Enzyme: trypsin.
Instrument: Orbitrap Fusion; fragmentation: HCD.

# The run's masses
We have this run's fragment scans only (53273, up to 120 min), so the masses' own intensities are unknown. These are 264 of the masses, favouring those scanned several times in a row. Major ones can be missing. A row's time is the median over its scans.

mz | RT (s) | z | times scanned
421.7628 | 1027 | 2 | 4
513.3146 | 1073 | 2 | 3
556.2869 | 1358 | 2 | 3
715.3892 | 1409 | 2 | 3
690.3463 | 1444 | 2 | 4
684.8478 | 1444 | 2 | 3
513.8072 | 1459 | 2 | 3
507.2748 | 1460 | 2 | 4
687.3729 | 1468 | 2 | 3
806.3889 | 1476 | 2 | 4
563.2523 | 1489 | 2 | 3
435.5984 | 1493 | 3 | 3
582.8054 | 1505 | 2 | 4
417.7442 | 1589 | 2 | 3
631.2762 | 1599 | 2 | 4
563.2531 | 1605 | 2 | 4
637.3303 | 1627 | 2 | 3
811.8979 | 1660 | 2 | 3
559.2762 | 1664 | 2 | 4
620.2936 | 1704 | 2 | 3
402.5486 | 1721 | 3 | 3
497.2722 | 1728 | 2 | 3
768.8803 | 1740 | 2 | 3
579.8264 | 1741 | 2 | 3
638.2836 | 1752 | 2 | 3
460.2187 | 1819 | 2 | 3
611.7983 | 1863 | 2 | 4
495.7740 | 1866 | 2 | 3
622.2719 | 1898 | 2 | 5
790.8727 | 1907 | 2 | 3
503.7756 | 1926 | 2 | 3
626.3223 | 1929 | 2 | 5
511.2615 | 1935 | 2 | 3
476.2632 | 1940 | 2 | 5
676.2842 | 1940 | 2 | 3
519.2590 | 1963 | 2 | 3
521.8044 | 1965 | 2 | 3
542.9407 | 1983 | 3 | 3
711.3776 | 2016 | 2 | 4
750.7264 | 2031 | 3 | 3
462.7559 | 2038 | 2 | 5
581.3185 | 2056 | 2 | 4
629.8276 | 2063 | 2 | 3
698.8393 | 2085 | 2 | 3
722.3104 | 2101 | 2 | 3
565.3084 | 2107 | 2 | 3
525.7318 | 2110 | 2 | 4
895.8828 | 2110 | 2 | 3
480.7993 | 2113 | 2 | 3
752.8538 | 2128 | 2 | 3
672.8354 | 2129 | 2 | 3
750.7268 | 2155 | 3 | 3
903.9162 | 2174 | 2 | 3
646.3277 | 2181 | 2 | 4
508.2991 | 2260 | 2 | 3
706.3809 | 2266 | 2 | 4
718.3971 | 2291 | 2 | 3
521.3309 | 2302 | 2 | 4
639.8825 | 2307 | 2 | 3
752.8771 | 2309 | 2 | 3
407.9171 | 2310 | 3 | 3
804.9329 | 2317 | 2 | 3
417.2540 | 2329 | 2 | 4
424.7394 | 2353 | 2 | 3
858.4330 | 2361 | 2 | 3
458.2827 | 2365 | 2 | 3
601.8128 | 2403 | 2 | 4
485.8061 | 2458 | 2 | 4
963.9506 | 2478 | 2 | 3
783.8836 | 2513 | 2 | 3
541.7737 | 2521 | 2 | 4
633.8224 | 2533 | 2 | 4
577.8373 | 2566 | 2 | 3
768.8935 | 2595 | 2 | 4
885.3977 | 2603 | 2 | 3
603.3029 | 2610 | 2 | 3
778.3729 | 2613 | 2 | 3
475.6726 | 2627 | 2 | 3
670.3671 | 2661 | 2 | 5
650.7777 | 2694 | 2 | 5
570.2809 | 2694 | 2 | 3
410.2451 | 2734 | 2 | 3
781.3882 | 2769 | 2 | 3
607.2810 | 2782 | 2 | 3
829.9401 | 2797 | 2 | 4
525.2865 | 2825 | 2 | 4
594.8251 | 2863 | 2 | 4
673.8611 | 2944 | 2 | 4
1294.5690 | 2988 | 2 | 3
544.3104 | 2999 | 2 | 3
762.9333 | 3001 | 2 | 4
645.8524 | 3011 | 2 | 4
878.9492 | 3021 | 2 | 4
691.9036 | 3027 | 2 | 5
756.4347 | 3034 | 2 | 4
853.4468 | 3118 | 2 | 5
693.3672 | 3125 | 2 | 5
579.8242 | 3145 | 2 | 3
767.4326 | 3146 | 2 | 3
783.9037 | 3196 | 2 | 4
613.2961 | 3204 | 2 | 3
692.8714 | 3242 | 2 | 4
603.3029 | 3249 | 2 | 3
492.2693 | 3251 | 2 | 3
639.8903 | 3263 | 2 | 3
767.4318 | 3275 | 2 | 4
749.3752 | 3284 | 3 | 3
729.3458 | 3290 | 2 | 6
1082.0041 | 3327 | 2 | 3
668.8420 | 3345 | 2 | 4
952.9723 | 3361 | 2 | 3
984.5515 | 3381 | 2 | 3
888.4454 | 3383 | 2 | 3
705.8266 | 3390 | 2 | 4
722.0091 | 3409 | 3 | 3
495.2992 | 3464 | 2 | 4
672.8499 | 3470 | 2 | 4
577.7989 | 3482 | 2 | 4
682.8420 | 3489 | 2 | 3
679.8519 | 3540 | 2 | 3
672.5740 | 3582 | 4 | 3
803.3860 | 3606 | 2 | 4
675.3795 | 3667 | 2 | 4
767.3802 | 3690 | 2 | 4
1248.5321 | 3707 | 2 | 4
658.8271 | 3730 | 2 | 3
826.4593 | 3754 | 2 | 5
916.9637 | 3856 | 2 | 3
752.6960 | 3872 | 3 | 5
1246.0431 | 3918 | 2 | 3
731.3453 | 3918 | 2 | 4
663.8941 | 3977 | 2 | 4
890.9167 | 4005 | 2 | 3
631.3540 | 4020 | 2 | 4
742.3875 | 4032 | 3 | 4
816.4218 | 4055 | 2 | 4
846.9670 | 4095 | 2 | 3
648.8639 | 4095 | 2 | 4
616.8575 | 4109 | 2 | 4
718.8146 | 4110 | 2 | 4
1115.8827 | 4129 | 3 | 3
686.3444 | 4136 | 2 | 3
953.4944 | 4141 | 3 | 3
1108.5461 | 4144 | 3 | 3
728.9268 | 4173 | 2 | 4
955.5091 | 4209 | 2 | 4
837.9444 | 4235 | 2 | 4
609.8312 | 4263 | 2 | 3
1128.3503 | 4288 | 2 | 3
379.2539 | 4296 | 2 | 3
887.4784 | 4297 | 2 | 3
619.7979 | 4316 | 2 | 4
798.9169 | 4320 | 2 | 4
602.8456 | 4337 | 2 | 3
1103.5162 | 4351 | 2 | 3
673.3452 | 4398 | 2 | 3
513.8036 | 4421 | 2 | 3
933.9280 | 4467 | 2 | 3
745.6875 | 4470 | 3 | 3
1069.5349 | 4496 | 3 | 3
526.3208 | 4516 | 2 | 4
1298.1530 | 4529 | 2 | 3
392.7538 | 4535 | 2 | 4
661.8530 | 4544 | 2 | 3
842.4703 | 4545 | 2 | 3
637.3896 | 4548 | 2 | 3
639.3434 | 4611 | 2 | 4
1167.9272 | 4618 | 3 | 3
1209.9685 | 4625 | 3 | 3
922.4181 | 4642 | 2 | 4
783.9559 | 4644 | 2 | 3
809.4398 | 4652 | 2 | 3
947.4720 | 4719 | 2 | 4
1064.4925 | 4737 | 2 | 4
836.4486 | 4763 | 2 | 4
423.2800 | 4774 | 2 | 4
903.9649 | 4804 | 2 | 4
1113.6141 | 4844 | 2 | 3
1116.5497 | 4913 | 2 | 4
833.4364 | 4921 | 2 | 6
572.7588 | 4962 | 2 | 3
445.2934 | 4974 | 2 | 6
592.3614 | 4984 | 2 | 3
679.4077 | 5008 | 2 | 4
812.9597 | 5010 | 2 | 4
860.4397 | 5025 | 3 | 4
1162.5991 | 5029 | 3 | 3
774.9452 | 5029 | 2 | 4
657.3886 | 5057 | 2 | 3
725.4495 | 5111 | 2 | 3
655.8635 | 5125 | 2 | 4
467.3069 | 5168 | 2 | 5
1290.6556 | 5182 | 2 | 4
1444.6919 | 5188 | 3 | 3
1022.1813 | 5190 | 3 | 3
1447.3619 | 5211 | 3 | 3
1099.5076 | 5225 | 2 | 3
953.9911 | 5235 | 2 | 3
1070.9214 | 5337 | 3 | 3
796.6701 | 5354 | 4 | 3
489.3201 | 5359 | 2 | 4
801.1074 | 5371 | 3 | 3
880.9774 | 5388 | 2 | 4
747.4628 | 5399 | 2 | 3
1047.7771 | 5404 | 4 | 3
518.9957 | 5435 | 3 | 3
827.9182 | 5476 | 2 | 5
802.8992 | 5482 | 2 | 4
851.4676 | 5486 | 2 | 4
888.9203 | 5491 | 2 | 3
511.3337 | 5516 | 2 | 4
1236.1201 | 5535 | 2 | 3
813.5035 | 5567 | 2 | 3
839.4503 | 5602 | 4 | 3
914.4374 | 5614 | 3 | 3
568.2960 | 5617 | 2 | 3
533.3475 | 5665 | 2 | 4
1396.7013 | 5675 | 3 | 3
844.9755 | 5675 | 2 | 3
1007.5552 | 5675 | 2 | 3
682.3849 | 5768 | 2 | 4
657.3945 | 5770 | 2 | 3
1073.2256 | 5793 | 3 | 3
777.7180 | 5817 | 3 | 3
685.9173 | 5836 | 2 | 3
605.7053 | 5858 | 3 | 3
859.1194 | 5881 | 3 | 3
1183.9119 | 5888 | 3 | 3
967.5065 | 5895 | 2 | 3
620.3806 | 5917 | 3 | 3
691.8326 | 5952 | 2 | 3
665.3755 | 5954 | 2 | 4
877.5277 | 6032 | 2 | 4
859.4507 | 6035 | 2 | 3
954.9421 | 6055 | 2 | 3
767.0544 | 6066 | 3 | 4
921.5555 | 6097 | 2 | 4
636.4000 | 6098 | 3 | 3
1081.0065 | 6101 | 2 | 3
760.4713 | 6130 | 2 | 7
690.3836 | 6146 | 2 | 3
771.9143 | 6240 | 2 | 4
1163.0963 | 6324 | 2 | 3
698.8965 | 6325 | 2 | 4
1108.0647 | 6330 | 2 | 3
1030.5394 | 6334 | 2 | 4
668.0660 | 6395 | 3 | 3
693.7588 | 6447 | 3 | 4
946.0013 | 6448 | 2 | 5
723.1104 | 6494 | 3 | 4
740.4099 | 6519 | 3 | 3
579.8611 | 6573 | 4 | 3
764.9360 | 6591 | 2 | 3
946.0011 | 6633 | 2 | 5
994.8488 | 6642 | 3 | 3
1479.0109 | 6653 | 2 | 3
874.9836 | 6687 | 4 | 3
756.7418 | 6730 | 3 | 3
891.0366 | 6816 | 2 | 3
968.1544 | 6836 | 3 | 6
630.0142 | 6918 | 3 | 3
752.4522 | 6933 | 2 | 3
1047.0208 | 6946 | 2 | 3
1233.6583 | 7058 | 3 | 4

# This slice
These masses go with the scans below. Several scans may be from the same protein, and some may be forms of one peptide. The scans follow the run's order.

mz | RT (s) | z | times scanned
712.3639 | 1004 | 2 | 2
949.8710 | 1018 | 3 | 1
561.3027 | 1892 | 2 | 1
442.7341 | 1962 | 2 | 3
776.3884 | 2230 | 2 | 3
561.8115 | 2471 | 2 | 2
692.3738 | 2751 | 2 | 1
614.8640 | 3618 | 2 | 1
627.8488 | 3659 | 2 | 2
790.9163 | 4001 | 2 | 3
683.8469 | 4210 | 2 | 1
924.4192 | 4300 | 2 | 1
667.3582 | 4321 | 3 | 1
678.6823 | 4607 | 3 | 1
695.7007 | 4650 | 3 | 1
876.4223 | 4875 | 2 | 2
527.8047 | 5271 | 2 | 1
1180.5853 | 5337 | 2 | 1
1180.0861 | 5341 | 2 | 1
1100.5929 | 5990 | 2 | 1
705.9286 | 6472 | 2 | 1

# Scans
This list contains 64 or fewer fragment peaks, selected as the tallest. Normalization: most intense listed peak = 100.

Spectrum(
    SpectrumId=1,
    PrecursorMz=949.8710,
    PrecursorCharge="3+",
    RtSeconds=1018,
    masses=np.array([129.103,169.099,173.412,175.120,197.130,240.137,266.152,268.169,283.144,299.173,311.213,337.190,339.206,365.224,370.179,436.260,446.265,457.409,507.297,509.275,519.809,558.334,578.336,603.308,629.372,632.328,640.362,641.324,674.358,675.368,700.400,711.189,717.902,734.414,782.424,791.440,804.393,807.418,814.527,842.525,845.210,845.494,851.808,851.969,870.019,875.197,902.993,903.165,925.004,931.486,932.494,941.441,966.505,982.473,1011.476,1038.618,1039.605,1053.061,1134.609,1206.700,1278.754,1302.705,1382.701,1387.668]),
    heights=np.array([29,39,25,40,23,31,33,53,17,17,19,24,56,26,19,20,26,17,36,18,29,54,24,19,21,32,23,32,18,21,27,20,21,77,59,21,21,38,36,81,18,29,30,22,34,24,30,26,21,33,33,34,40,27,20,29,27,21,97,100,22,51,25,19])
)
Possible identities:
1) KPGGSAAAAAPSPAPAPVAAPAPAAVAAPSVAGK picked at isotope +1 (90%)
Peak labels: 1206.700 = y14 | 1134.609 = b14 | 782.424 = b10 | 339.206 = int APVA | 558.334 = y6 | 268.169 = int APV | 1302.705 = b16 | 966.505 = b12 | 507.297 = int PAPVAA | 266.152 = b3-NH3 | 240.137 = int AAP | 519.809 = y12++ | 1038.618 = y12 | 129.103 = y1-H2O | 700.400 = y8 | 365.224 = int PAPV | 337.190 = int PAPA | 629.372 = y7 | 436.260 = int PAPVA | 370.179 = int PGGSA

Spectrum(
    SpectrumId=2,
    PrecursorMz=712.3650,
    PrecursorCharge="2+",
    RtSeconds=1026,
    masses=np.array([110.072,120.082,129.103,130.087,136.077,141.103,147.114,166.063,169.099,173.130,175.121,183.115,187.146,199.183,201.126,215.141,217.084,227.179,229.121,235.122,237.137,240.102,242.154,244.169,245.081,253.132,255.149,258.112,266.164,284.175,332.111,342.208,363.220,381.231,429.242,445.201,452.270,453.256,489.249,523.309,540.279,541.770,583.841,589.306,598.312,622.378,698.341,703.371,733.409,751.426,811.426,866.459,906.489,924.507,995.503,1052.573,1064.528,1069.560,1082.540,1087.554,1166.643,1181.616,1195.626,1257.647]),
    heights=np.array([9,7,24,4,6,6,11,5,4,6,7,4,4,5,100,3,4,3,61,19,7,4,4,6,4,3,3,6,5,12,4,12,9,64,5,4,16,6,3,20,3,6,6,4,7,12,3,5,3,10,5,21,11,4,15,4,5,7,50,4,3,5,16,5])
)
Possible identities:
1) DILSEDEVAAPHK (99%)
Peak labels: 201.126 = a2 | 381.231 = y3 | 229.121 = b2 | 1082.540 = y10 | 129.103 = y1-H2O | 866.459 = y8 | 523.309 = y5 | 235.122 = int PH | 452.270 = y4 | 1195.626 = y11 | 995.503 = y9 | 342.208 = b3 | 622.378 = y6 | 284.175 = y2 | 147.114 = y1 | 751.426 = y7 | 363.220 = y3-H2O | 110.072 = imm H | 598.312 = y11++ | 141.103 = int AP-CO | 541.770 = y10++ | 266.164 = y2-H2O | 199.183 = int IL-CO | 703.371 = prec-H2O++ | 429.242 = b4 | 1064.528 = y10-H2O | 130.087 = y1-NH3 | 217.084 = int SE | 445.201 = int LSED | 169.099 = int AP | 245.081 = int ED | 589.306 = y11-H2O++ | 242.154 = int VAA | 489.249 = y9-H2O++ | 227.179 = int IL | 540.279 = b5-H2O | 733.409 = y7-H2O

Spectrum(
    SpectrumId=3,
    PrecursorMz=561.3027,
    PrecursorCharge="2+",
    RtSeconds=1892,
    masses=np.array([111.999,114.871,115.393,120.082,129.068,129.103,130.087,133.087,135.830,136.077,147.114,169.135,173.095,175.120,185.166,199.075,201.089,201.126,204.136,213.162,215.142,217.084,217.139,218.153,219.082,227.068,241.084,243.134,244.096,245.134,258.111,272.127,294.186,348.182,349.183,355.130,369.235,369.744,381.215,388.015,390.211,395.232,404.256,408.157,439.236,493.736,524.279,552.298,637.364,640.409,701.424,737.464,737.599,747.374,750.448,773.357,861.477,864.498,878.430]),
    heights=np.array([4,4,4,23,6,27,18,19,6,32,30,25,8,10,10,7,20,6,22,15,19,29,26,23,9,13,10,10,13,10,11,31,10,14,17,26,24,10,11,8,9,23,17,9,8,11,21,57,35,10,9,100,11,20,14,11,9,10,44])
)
Possible identities:
1) QDQIIETFK (99%)
Peak labels: 552.298 = prec-H2O++ | 637.364 = y5 | 147.114 = y1 | 129.103 = y1-H2O | 355.130 = b3-NH3 | 120.082 = imm F | 395.232 = y3 | 524.279 = y4 | 130.087 = y1-NH3 | 750.448 = y6 | 227.068 = b2-NH3 | 244.096 = b2 | 294.186 = y2 | 861.477 = y7-NH3

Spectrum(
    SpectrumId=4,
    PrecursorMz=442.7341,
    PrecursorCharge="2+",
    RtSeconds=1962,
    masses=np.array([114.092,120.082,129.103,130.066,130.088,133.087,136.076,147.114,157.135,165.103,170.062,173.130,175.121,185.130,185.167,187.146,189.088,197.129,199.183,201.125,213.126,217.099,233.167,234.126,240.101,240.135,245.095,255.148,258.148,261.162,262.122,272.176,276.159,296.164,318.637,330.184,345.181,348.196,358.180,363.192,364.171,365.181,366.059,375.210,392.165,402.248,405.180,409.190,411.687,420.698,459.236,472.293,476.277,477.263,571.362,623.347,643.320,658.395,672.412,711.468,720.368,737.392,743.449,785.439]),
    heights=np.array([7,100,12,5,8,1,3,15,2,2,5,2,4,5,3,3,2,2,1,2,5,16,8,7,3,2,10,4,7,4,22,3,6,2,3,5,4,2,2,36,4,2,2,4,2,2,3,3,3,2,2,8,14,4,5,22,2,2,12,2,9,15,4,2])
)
Possible identities:
1) FNFISEK (99%)
Peak labels: 120.082 = imm F | 363.192 = y3 | 262.122 = b2 | 623.347 = y5 | 737.392 = y6 | 147.114 = y1 | 476.277 = y4 | 129.103 = y1-H2O | 245.095 = b2-NH3 | 720.368 = y6-NH3 | 233.167 = int FI-CO | 130.088 = y1-NH3 | 234.126 = a2 | 258.148 = y2-H2O | 276.159 = y2 | 330.184 = int FIS-H2O | 261.162 = int FI | 375.210 = int NFI | 345.181 = y3-H2O | 409.190 = b3 | 173.130 = int IS-CO | 201.125 = int IS | 348.196 = int FIS | 392.165 = b3-NH3

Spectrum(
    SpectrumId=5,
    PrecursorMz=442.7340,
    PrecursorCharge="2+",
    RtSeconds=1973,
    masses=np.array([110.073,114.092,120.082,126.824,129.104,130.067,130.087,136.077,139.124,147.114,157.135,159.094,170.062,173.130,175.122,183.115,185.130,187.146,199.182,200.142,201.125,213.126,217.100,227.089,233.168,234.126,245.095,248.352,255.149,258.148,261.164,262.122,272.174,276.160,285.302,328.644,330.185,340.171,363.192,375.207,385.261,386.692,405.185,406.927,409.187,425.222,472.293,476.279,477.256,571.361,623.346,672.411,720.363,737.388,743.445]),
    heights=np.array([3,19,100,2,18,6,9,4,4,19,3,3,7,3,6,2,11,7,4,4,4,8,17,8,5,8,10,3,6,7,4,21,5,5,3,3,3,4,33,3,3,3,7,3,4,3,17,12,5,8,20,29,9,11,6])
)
Same precursor as scan 4 and at about the same time. Recurring here: that scan's b2, b3, y1, y2, y3, y4, y5 and y6.
Possible identities:
1) FNFISEK (99%)
Peak labels: 120.082 = imm F | 363.192 = y3 | 262.122 = b2 | 623.346 = y5 | 147.114 = y1 | 129.104 = y1-H2O | 476.279 = y4 | 737.388 = y6 | 245.095 = b2-NH3 | 130.087 = y1-NH3 | 720.363 = y6-NH3 | 234.126 = a2 | 258.148 = y2-H2O | 233.168 = int FI-CO | 276.160 = y2 | 409.187 = b3 | 201.125 = int IS | 261.164 = int FI | 375.207 = int NFI | 173.130 = int IS-CO | 183.115 = int IS-H2O

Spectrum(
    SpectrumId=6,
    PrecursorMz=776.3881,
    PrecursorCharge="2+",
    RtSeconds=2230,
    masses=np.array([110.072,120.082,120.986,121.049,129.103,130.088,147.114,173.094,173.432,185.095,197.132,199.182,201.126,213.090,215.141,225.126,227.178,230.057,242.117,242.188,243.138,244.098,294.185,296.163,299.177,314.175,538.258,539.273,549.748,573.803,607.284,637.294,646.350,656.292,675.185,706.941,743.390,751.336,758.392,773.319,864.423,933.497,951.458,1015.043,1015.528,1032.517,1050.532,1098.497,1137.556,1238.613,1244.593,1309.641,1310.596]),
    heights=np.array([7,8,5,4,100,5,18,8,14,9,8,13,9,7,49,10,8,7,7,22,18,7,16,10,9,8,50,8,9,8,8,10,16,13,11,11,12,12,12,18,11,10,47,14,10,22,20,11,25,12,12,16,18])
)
Possible identities:
1) EIATSVSLNETEMK (99%)
Peak labels: 129.103 = y1-H2O | 215.141 = a2 | 951.458 = y8 | 1137.556 = y10 | 1032.517 = y9-H2O | 1050.532 = y9 | 243.138 = b2 | 147.114 = y1 | 1309.641 = y12 | 751.336 = y6 | 1238.613 = y11 | 864.423 = y7 | 637.294 = y5 | 296.163 = b3-H2O | 225.126 = b2-H2O | 314.175 = b3 | 130.088 = y1-NH3

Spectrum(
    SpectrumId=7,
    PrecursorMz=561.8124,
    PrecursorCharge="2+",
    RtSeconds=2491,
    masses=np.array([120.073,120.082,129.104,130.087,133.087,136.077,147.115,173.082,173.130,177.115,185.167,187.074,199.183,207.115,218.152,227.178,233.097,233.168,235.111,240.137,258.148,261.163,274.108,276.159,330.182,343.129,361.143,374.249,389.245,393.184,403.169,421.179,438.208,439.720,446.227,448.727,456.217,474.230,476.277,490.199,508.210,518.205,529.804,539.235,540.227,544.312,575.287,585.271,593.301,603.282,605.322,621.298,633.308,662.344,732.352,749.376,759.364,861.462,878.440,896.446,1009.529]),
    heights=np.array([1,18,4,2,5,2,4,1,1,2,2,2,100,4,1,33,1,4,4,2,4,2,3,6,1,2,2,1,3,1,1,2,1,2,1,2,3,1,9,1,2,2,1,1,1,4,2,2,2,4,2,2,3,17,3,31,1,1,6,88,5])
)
Possible identities:
1) LIFSGESIEK (99%)
Peak labels: 199.183 = a2 | 896.446 = y8 | 227.178 = b2 | 749.376 = y7 | 120.082 = imm F | 662.344 = y6 | 476.277 = y4 | 276.159 = y2 | 878.440 = y8-H2O | 1009.529 = y9 | 147.115 = y1 | 207.115 = int FS-CO | 233.168 = int IF-CO | 258.148 = y2-H2O | 235.111 = int FS | 129.104 = y1-H2O | 389.245 = y3 | 274.108 = int SGE | 732.352 = y7-NH3 | 421.179 = int FSGE | 439.720 = y8-H2O++ | 448.727 = y8++ | 361.143 = int SGES | 187.074 = int GE | 261.163 = int IF | 130.087 = y1-NH3 | 605.322 = y5 | 374.249 = b3

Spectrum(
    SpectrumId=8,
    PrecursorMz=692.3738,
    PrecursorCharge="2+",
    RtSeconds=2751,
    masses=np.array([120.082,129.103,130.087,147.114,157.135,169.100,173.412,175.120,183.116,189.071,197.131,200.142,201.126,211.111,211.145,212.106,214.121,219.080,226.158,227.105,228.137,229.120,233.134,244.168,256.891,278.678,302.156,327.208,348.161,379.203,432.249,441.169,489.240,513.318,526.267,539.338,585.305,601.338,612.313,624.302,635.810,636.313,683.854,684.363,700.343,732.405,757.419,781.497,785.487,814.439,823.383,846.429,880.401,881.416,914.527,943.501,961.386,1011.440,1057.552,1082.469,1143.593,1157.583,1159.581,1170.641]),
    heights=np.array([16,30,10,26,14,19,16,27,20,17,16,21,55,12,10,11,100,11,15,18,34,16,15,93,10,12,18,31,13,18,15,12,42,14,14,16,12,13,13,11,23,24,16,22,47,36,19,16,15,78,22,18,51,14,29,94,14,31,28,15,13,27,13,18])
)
Possible identities:
1) VNLNPNPYLDPK (99%)
Peak labels: 214.121 = b2 | 943.501 = y8 | 244.168 = y2 | 700.343 = int PNPYLD | 489.240 = int PYLD | 732.405 = y6 | 327.208 = b3 | 129.103 = y1-H2O | 1057.552 = y9 | 147.114 = y1 | 1170.641 = y10 | 683.854 = prec-NH3++ | 226.158 = y2-H2O | 130.087 = y1-NH3
Likely interfering peptide: EVDDLGPEVGDIK [z=2] - 229.120 = b2 | 432.249 = y4 | 757.419 = y7 | 814.439 = y8 | 1157.583 = y11

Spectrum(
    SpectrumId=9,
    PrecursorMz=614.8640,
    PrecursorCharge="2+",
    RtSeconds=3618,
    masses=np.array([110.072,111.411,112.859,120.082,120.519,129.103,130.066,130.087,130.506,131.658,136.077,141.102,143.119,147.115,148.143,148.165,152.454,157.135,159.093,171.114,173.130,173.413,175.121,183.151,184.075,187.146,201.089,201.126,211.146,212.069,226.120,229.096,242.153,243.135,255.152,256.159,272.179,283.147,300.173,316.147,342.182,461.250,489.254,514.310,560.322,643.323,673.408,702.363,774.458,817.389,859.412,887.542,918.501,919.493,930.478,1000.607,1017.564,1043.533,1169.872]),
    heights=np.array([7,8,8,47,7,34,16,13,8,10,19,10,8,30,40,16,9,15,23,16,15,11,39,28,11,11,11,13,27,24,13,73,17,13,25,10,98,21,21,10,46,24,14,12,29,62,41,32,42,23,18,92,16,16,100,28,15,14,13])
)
Possible identities:
1) NNILTLVATNR (99%)
Peak labels: 887.542 = y8 | 229.096 = b2 | 342.182 = b3 | 774.458 = y7 | 673.408 = y6 | 175.121 = y1 | 560.322 = y5 | 461.250 = y4 | 212.069 = b2-NH3

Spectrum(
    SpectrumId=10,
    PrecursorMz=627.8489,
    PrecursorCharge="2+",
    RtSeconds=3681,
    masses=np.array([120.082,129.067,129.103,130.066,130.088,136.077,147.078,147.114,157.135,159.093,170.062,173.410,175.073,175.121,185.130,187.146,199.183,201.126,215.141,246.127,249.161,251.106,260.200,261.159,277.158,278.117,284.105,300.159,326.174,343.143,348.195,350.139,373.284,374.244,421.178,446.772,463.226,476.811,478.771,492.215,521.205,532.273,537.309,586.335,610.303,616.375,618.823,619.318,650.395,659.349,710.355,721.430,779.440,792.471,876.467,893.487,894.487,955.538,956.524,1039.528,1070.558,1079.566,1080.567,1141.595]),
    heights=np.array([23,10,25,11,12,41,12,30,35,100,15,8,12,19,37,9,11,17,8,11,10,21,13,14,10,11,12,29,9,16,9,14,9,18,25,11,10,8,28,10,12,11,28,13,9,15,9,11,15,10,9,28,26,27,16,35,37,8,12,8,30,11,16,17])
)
Possible identities:
1) IADYAAIYLNK (99%)
Peak labels: 136.077 = imm Y | 185.130 = b2 | 157.135 = a2 | 1070.558 = y9 | 147.114 = y1 | 300.159 = b3 | 721.430 = y6 | 537.309 = y4 | 792.471 = y7 | 421.178 = int ADYA | 129.103 = y1-H2O | 374.244 = y3 | 1141.595 = y10 | 650.395 = y5 | 350.139 = int ADY | 261.159 = y2 | 130.088 = y1-NH3 | 463.226 = b4 | 348.195 = int AIY | 955.538 = y8
Likely interfering peptide: SSWNYNEILK [z=2] - 175.073 = b2 | 260.200 = y2 | 373.284 = y3 | 616.375 = y5 | 779.440 = y6 | 893.487 = y7 | 1079.566 = y8

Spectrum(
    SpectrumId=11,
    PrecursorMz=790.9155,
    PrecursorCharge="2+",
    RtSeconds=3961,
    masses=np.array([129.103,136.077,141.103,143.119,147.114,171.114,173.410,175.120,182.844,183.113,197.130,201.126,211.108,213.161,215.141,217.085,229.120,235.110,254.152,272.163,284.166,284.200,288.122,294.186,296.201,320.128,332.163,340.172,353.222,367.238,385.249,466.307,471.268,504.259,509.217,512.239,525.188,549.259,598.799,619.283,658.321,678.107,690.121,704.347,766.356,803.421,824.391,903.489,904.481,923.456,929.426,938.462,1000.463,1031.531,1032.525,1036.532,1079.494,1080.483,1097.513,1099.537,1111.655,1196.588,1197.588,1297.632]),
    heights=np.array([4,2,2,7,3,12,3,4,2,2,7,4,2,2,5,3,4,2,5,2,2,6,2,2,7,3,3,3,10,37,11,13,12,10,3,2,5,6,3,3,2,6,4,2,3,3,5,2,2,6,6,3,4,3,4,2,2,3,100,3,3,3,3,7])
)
Possible identities:
1) AVITVPAYFDNSQR (99%)
Peak labels: 1097.513 = y9 | 367.238 = b4-H2O | 466.307 = b5-H2O | 171.114 = b2 | 385.249 = b4 | 504.259 = y4 | 143.119 = a2 | 1297.632 = y11 | 197.130 = int VP | 549.259 = y9++ | 284.200 = b3 | 929.426 = y7 | 215.141 = int IT | 175.120 = y1 | 1000.463 = y8 | 201.126 = int TV | 766.356 = y6 | 619.283 = y5 | 1197.588 = y10 iso1 | 1080.483 = y9-NH3 | 332.163 = int PAY | 1196.588 = y10 | 598.799 = y10++ | 1079.494 = y9-H2O | 235.110 = int AY | 136.077 = imm Y | 183.113 = int TV-H2O | 213.161 = int VI

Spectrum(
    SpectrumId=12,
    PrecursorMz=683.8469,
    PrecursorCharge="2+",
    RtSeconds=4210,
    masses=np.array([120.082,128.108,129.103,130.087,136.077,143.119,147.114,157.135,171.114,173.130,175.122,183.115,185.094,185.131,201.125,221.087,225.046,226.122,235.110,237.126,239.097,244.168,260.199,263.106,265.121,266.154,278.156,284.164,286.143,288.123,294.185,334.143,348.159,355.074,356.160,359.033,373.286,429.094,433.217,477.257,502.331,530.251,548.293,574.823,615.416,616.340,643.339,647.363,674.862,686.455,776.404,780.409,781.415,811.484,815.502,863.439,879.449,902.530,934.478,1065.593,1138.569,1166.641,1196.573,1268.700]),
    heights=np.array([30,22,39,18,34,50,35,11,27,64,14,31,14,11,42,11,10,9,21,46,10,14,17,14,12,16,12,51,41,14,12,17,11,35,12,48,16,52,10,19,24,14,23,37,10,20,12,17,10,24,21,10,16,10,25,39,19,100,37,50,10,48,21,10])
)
Possible identities:
1) AVDFASEVAAQMK (99%)
Peak labels: 143.119 = a2 | 286.143 = b3 | 129.103 = y1-H2O | 863.439 = y8 | 934.478 = y9 | 147.114 = y1 | 120.082 = imm F | 171.114 = b2 | 548.293 = y5 | 1196.573 = y11 | 776.404 = y7 | 477.257 = y4 | 130.087 = y1-NH3 | 334.143 = int DFA | 647.363 = y6 | 288.123 = int ASE | 278.156 = y2 | 433.217 = b4

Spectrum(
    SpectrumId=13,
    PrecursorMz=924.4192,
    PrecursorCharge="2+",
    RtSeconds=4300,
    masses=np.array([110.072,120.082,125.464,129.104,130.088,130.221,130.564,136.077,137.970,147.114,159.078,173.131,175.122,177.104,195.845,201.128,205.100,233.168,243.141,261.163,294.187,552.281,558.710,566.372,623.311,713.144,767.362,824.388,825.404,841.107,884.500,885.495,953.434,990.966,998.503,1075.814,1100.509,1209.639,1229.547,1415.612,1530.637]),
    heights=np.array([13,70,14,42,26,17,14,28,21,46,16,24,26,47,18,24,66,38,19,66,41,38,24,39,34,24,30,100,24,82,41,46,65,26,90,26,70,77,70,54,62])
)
Possible identities:
1) GFIDGEEFEGGSAEEFK (90%)
Peak labels: 824.388 = y8 | 1100.509 = y10 | 1229.547 = y11 | 120.082 = imm F | 205.100 = b2 | 261.163 = int FI | 953.434 = y9 | 1530.637 = y14 | 1415.612 = y13 | 177.104 = a2 | 147.114 = y1 | 129.104 = y1-H2O | 294.187 = y2 | 233.168 = int FI-CO | 623.311 = y5 | 767.362 = y7 | 130.088 = y1-NH3 | 159.078 = int SA

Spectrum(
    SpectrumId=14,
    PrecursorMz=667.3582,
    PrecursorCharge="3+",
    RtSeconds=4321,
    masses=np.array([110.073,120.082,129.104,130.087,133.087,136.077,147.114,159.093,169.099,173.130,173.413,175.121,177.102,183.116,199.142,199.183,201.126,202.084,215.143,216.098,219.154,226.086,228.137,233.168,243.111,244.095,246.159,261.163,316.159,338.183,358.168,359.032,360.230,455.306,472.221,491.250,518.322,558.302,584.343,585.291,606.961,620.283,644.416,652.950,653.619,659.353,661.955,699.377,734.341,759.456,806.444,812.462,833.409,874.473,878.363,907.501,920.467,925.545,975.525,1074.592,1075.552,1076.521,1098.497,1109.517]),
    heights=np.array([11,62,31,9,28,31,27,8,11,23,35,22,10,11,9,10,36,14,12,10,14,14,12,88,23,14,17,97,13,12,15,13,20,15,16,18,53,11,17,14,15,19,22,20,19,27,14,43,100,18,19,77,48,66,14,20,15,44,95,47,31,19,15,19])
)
Possible identities:
1) KVNIEDLINQVNESQEK (99%)
Peak labels: 734.341 = y6 | 812.462 = b7 | 833.409 = y7 | 925.545 = b8 | 699.377 = b6 | 129.104 = y1-H2O | 147.114 = y1 | 491.250 = y4 | 584.343 = b5 | 455.306 = b4 | 130.087 = y1-NH3

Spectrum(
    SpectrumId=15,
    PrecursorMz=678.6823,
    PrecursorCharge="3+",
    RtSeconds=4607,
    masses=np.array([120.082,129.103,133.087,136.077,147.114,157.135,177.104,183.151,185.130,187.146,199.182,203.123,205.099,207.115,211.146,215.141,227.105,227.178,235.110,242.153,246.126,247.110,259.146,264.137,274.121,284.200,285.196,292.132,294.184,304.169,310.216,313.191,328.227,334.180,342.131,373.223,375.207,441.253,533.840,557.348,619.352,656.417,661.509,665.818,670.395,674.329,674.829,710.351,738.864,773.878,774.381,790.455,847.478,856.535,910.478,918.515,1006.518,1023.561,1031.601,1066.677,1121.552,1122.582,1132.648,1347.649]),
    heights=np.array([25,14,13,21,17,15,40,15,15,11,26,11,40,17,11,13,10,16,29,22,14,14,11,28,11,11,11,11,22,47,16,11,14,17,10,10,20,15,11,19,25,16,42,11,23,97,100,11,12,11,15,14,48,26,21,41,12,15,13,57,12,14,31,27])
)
Possible identities:
1) GFVALAGAPEDNNSHLFFK (99%)
Peak labels: 674.829 = y11++ iso1 | 674.329 = y11++ | 304.169 = b3 | 205.099 = b2 | 177.104 = a2 | 1347.649 = y11 | 120.082 = imm F | 242.153 = int LAG | 294.184 = y2 | 375.207 = b4 | 147.114 = y1 | 441.253 = y3 | 774.381 = y14++ iso1 | 129.103 = y1-H2O | 1006.518 = y8 | 1121.552 = y9 | 284.200 = int VAL | 665.818 = y11-NH3++ | 773.878 = y14++ | 313.191 = int ALAG | 342.131 = int PED

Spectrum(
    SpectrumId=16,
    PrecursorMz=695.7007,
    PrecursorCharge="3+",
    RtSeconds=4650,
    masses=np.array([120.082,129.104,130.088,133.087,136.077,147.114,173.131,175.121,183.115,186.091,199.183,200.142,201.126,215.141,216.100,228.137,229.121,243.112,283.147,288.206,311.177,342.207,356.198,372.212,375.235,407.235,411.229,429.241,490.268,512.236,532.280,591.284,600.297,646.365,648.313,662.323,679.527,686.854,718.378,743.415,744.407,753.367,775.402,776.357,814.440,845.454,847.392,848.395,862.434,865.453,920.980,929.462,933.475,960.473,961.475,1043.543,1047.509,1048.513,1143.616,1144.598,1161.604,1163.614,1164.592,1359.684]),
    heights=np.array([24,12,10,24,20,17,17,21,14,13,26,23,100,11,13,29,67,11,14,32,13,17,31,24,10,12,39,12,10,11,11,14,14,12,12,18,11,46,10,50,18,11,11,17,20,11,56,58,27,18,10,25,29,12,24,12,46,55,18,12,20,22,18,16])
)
Possible identities:
1) LNQIGSLSETLDTINMAHK (90%)
Peak labels: 356.198 = b3 | 228.137 = b2 | 929.462 = y8 | 961.475 = b18-NH3++ | 200.142 = a2 | 814.440 = y7 | 865.453 = y16++ | 147.114 = y1 | 1359.684 = y12 | 600.297 = y5 | 1043.543 = b10 | 129.104 = y1-H2O | 920.980 = y17-NH3++ | 130.088 = y1-NH3

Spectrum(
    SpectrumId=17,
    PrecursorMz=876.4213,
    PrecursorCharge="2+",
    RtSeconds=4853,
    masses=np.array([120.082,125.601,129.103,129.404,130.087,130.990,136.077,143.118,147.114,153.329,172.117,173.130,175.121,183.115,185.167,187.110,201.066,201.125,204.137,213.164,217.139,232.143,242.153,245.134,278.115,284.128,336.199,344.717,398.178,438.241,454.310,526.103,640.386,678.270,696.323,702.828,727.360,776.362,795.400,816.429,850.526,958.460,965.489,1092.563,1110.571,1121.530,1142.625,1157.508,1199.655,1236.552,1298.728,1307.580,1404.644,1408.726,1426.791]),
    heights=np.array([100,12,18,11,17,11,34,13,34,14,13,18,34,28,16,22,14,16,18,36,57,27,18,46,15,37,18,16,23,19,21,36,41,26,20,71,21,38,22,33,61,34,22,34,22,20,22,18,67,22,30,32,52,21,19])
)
Possible identities:
1) VTFPADYYVEEYAGK (99%)
Peak labels: 120.082 = imm F | 702.828 = y12++ | 1404.644 = y12 | 776.362 = y13++ | 284.128 = int PAD | 147.114 = y1 | 136.077 = imm Y | 958.460 = y8 | 1307.580 = y11 | 183.115 = b2-H2O | 795.400 = y7 | 1236.552 = y10 | 187.110 = y2-NH3 | 696.323 = y6 | 1121.530 = y9 | 438.241 = y4 | 129.103 = y1-H2O | 173.130 = a2 | 204.137 = y2 | 130.087 = y1-NH3 | 201.125 = b2

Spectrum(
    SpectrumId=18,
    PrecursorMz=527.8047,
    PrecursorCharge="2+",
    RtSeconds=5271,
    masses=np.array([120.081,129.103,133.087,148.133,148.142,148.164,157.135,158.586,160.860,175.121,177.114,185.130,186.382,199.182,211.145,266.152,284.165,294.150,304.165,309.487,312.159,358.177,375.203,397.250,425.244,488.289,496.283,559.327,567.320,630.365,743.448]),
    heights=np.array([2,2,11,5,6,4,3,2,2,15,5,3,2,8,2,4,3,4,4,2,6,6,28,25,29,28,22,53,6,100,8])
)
Possible identities:
1) [-17.0265]-QSLIAAIAER (99%)
Peak labels: 630.365 = y6 | 559.327 = y5 | 425.244 = b4 | 375.203 = y3 | 488.289 = y4 | 397.250 = a4 | 496.283 = b5 | 175.121 = y1 | 743.448 = y7 | 358.177 = y3-NH3 | 312.159 = b3 | 567.320 = b6 | 304.165 = y2 | 294.150 = b3-H2O | 284.165 = a3 | 185.130 = int IA | 157.135 = int IA-CO

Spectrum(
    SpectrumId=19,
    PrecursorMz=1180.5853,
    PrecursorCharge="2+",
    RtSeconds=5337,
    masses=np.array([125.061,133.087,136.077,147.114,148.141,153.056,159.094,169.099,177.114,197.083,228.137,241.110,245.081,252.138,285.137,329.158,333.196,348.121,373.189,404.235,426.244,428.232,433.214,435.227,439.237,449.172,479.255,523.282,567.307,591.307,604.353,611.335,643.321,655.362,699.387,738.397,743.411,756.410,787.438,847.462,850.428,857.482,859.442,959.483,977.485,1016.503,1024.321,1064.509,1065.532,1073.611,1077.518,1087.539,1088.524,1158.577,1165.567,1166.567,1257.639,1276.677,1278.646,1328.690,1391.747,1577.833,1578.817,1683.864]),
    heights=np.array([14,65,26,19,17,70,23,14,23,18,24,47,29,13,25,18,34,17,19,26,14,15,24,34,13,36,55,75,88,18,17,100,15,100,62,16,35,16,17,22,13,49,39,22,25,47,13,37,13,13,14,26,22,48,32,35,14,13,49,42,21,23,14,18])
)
Possible identities:
1) DEFGIDPSAVAVAAGPAAEVSEEK picked at isotope +1 (90%)
Peak labels: 1158.577 = y12 | 1016.503 = y10 | 1328.690 = y14 | 449.172 = b4 | 245.081 = b2 | 1087.539 = y11 | 959.483 = y9 | 147.114 = y1 | 591.307 = y5 | 1257.639 = y13

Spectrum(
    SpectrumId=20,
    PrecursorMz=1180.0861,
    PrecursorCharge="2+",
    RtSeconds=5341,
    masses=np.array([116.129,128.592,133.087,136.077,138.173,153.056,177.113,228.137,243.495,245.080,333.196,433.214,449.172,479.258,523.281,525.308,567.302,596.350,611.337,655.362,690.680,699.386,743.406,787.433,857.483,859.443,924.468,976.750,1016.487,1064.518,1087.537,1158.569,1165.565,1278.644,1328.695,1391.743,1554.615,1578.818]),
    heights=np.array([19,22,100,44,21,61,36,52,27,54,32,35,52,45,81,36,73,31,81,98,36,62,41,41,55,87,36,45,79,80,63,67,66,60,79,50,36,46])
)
Possible identities:
1) DEFGIDPSAVAVAAGPAAEVSEEK (90%)
Peak labels: 1016.487 = y10 | 1328.695 = y14 | 1158.569 = y12 | 1087.537 = y11 | 245.080 = b2 | 449.172 = b4

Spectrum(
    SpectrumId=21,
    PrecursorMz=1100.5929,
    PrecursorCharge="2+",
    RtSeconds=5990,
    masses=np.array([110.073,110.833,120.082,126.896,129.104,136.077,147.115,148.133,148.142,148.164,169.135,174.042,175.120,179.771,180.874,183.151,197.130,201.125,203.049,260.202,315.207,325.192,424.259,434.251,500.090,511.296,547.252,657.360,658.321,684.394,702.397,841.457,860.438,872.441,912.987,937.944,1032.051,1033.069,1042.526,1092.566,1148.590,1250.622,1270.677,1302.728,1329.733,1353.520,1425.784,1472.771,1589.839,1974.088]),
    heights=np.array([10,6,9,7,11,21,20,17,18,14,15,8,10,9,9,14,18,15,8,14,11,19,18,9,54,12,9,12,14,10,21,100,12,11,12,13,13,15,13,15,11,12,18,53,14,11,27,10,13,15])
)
Possible identities:
1) VPINSTYGVDTVIPSFSYLK (90%)
Peak labels: 841.457 = y7 | 1425.784 = y13 | 136.077 = imm Y | 147.115 = y1 | 325.192 = int PIN | 197.130 = b2 | 424.259 = b4 | 169.135 = a2 | 260.202 = y2 | 1042.526 = y19-NH3++ | 511.296 = b5 | 657.360 = y5 | 129.104 = y1-H2O | 120.082 = imm F

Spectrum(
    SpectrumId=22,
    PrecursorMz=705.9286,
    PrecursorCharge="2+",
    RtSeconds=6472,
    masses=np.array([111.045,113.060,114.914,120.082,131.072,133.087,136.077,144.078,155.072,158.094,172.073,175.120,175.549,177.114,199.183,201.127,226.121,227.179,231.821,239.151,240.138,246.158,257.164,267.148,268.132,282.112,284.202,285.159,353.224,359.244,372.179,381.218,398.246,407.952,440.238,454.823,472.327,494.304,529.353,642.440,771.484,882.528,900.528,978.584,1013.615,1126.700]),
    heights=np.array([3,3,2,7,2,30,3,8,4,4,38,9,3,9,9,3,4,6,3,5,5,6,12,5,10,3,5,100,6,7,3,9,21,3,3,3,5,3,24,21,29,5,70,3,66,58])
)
Possible identities:
1) NGLLIEELGLLAR (99%)
Peak labels: 285.159 = b3 | 900.528 = y8 | 1013.615 = y9 | 1126.700 = y10 | 172.073 = b2 | 771.484 = y7 | 529.353 = y5 | 398.246 = b4 | 642.440 = y6 | 257.164 = a3 | 268.132 = b3-NH3 | 381.218 = b4-NH3 | 175.120 = y1 | 199.183 = int LL-CO | 144.078 = a2 | 359.244 = y3 | 246.158 = y2 | 227.179 = int LL | 472.327 = y4 | 284.202 = int GLL | 267.148 = b3-H2O | 158.094 = y1-NH3 | 494.304 = b5-NH3 | 372.179 = int IEE

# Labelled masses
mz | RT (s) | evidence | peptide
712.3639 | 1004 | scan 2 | DILSEDEVAAPHK
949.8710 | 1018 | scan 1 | KPGGSAAAAAPSPAPAPVAAPAPAAVAAPSVAGK picked at isotope +1
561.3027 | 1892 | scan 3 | QDQIIETFK
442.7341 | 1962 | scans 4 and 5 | FNFISEK
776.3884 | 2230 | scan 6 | EIATSVSLNETEMK
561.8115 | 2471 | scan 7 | LIFSGESIEK
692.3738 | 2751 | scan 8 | VNLNPNPYLDPK
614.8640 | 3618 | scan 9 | NNILTLVATNR
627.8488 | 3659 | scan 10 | IADYAAIYLNK
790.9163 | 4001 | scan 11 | AVITVPAYFDNSQR
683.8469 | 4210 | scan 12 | AVDFASEVAAQMK
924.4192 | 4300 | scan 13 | GFIDGEEFEGGSAEEFK
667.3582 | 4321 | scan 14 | KVNIEDLINQVNESQEK
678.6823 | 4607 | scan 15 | GFVALAGAPEDNNSHLFFK
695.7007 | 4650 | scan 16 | LNQIGSLSETLDTINMAHK
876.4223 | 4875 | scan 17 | VTFPADYYVEEYAGK
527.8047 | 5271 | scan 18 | [-17.0265]-QSLIAAIAER
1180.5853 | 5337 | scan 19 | DEFGIDPSAVAVAAGPAAEVSEEK picked at isotope +1
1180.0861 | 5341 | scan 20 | DEFGIDPSAVAVAAGPAAEVSEEK
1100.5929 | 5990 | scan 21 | VPINSTYGVDTVIPSFSYLK
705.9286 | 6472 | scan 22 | NGLLIEELGLLAR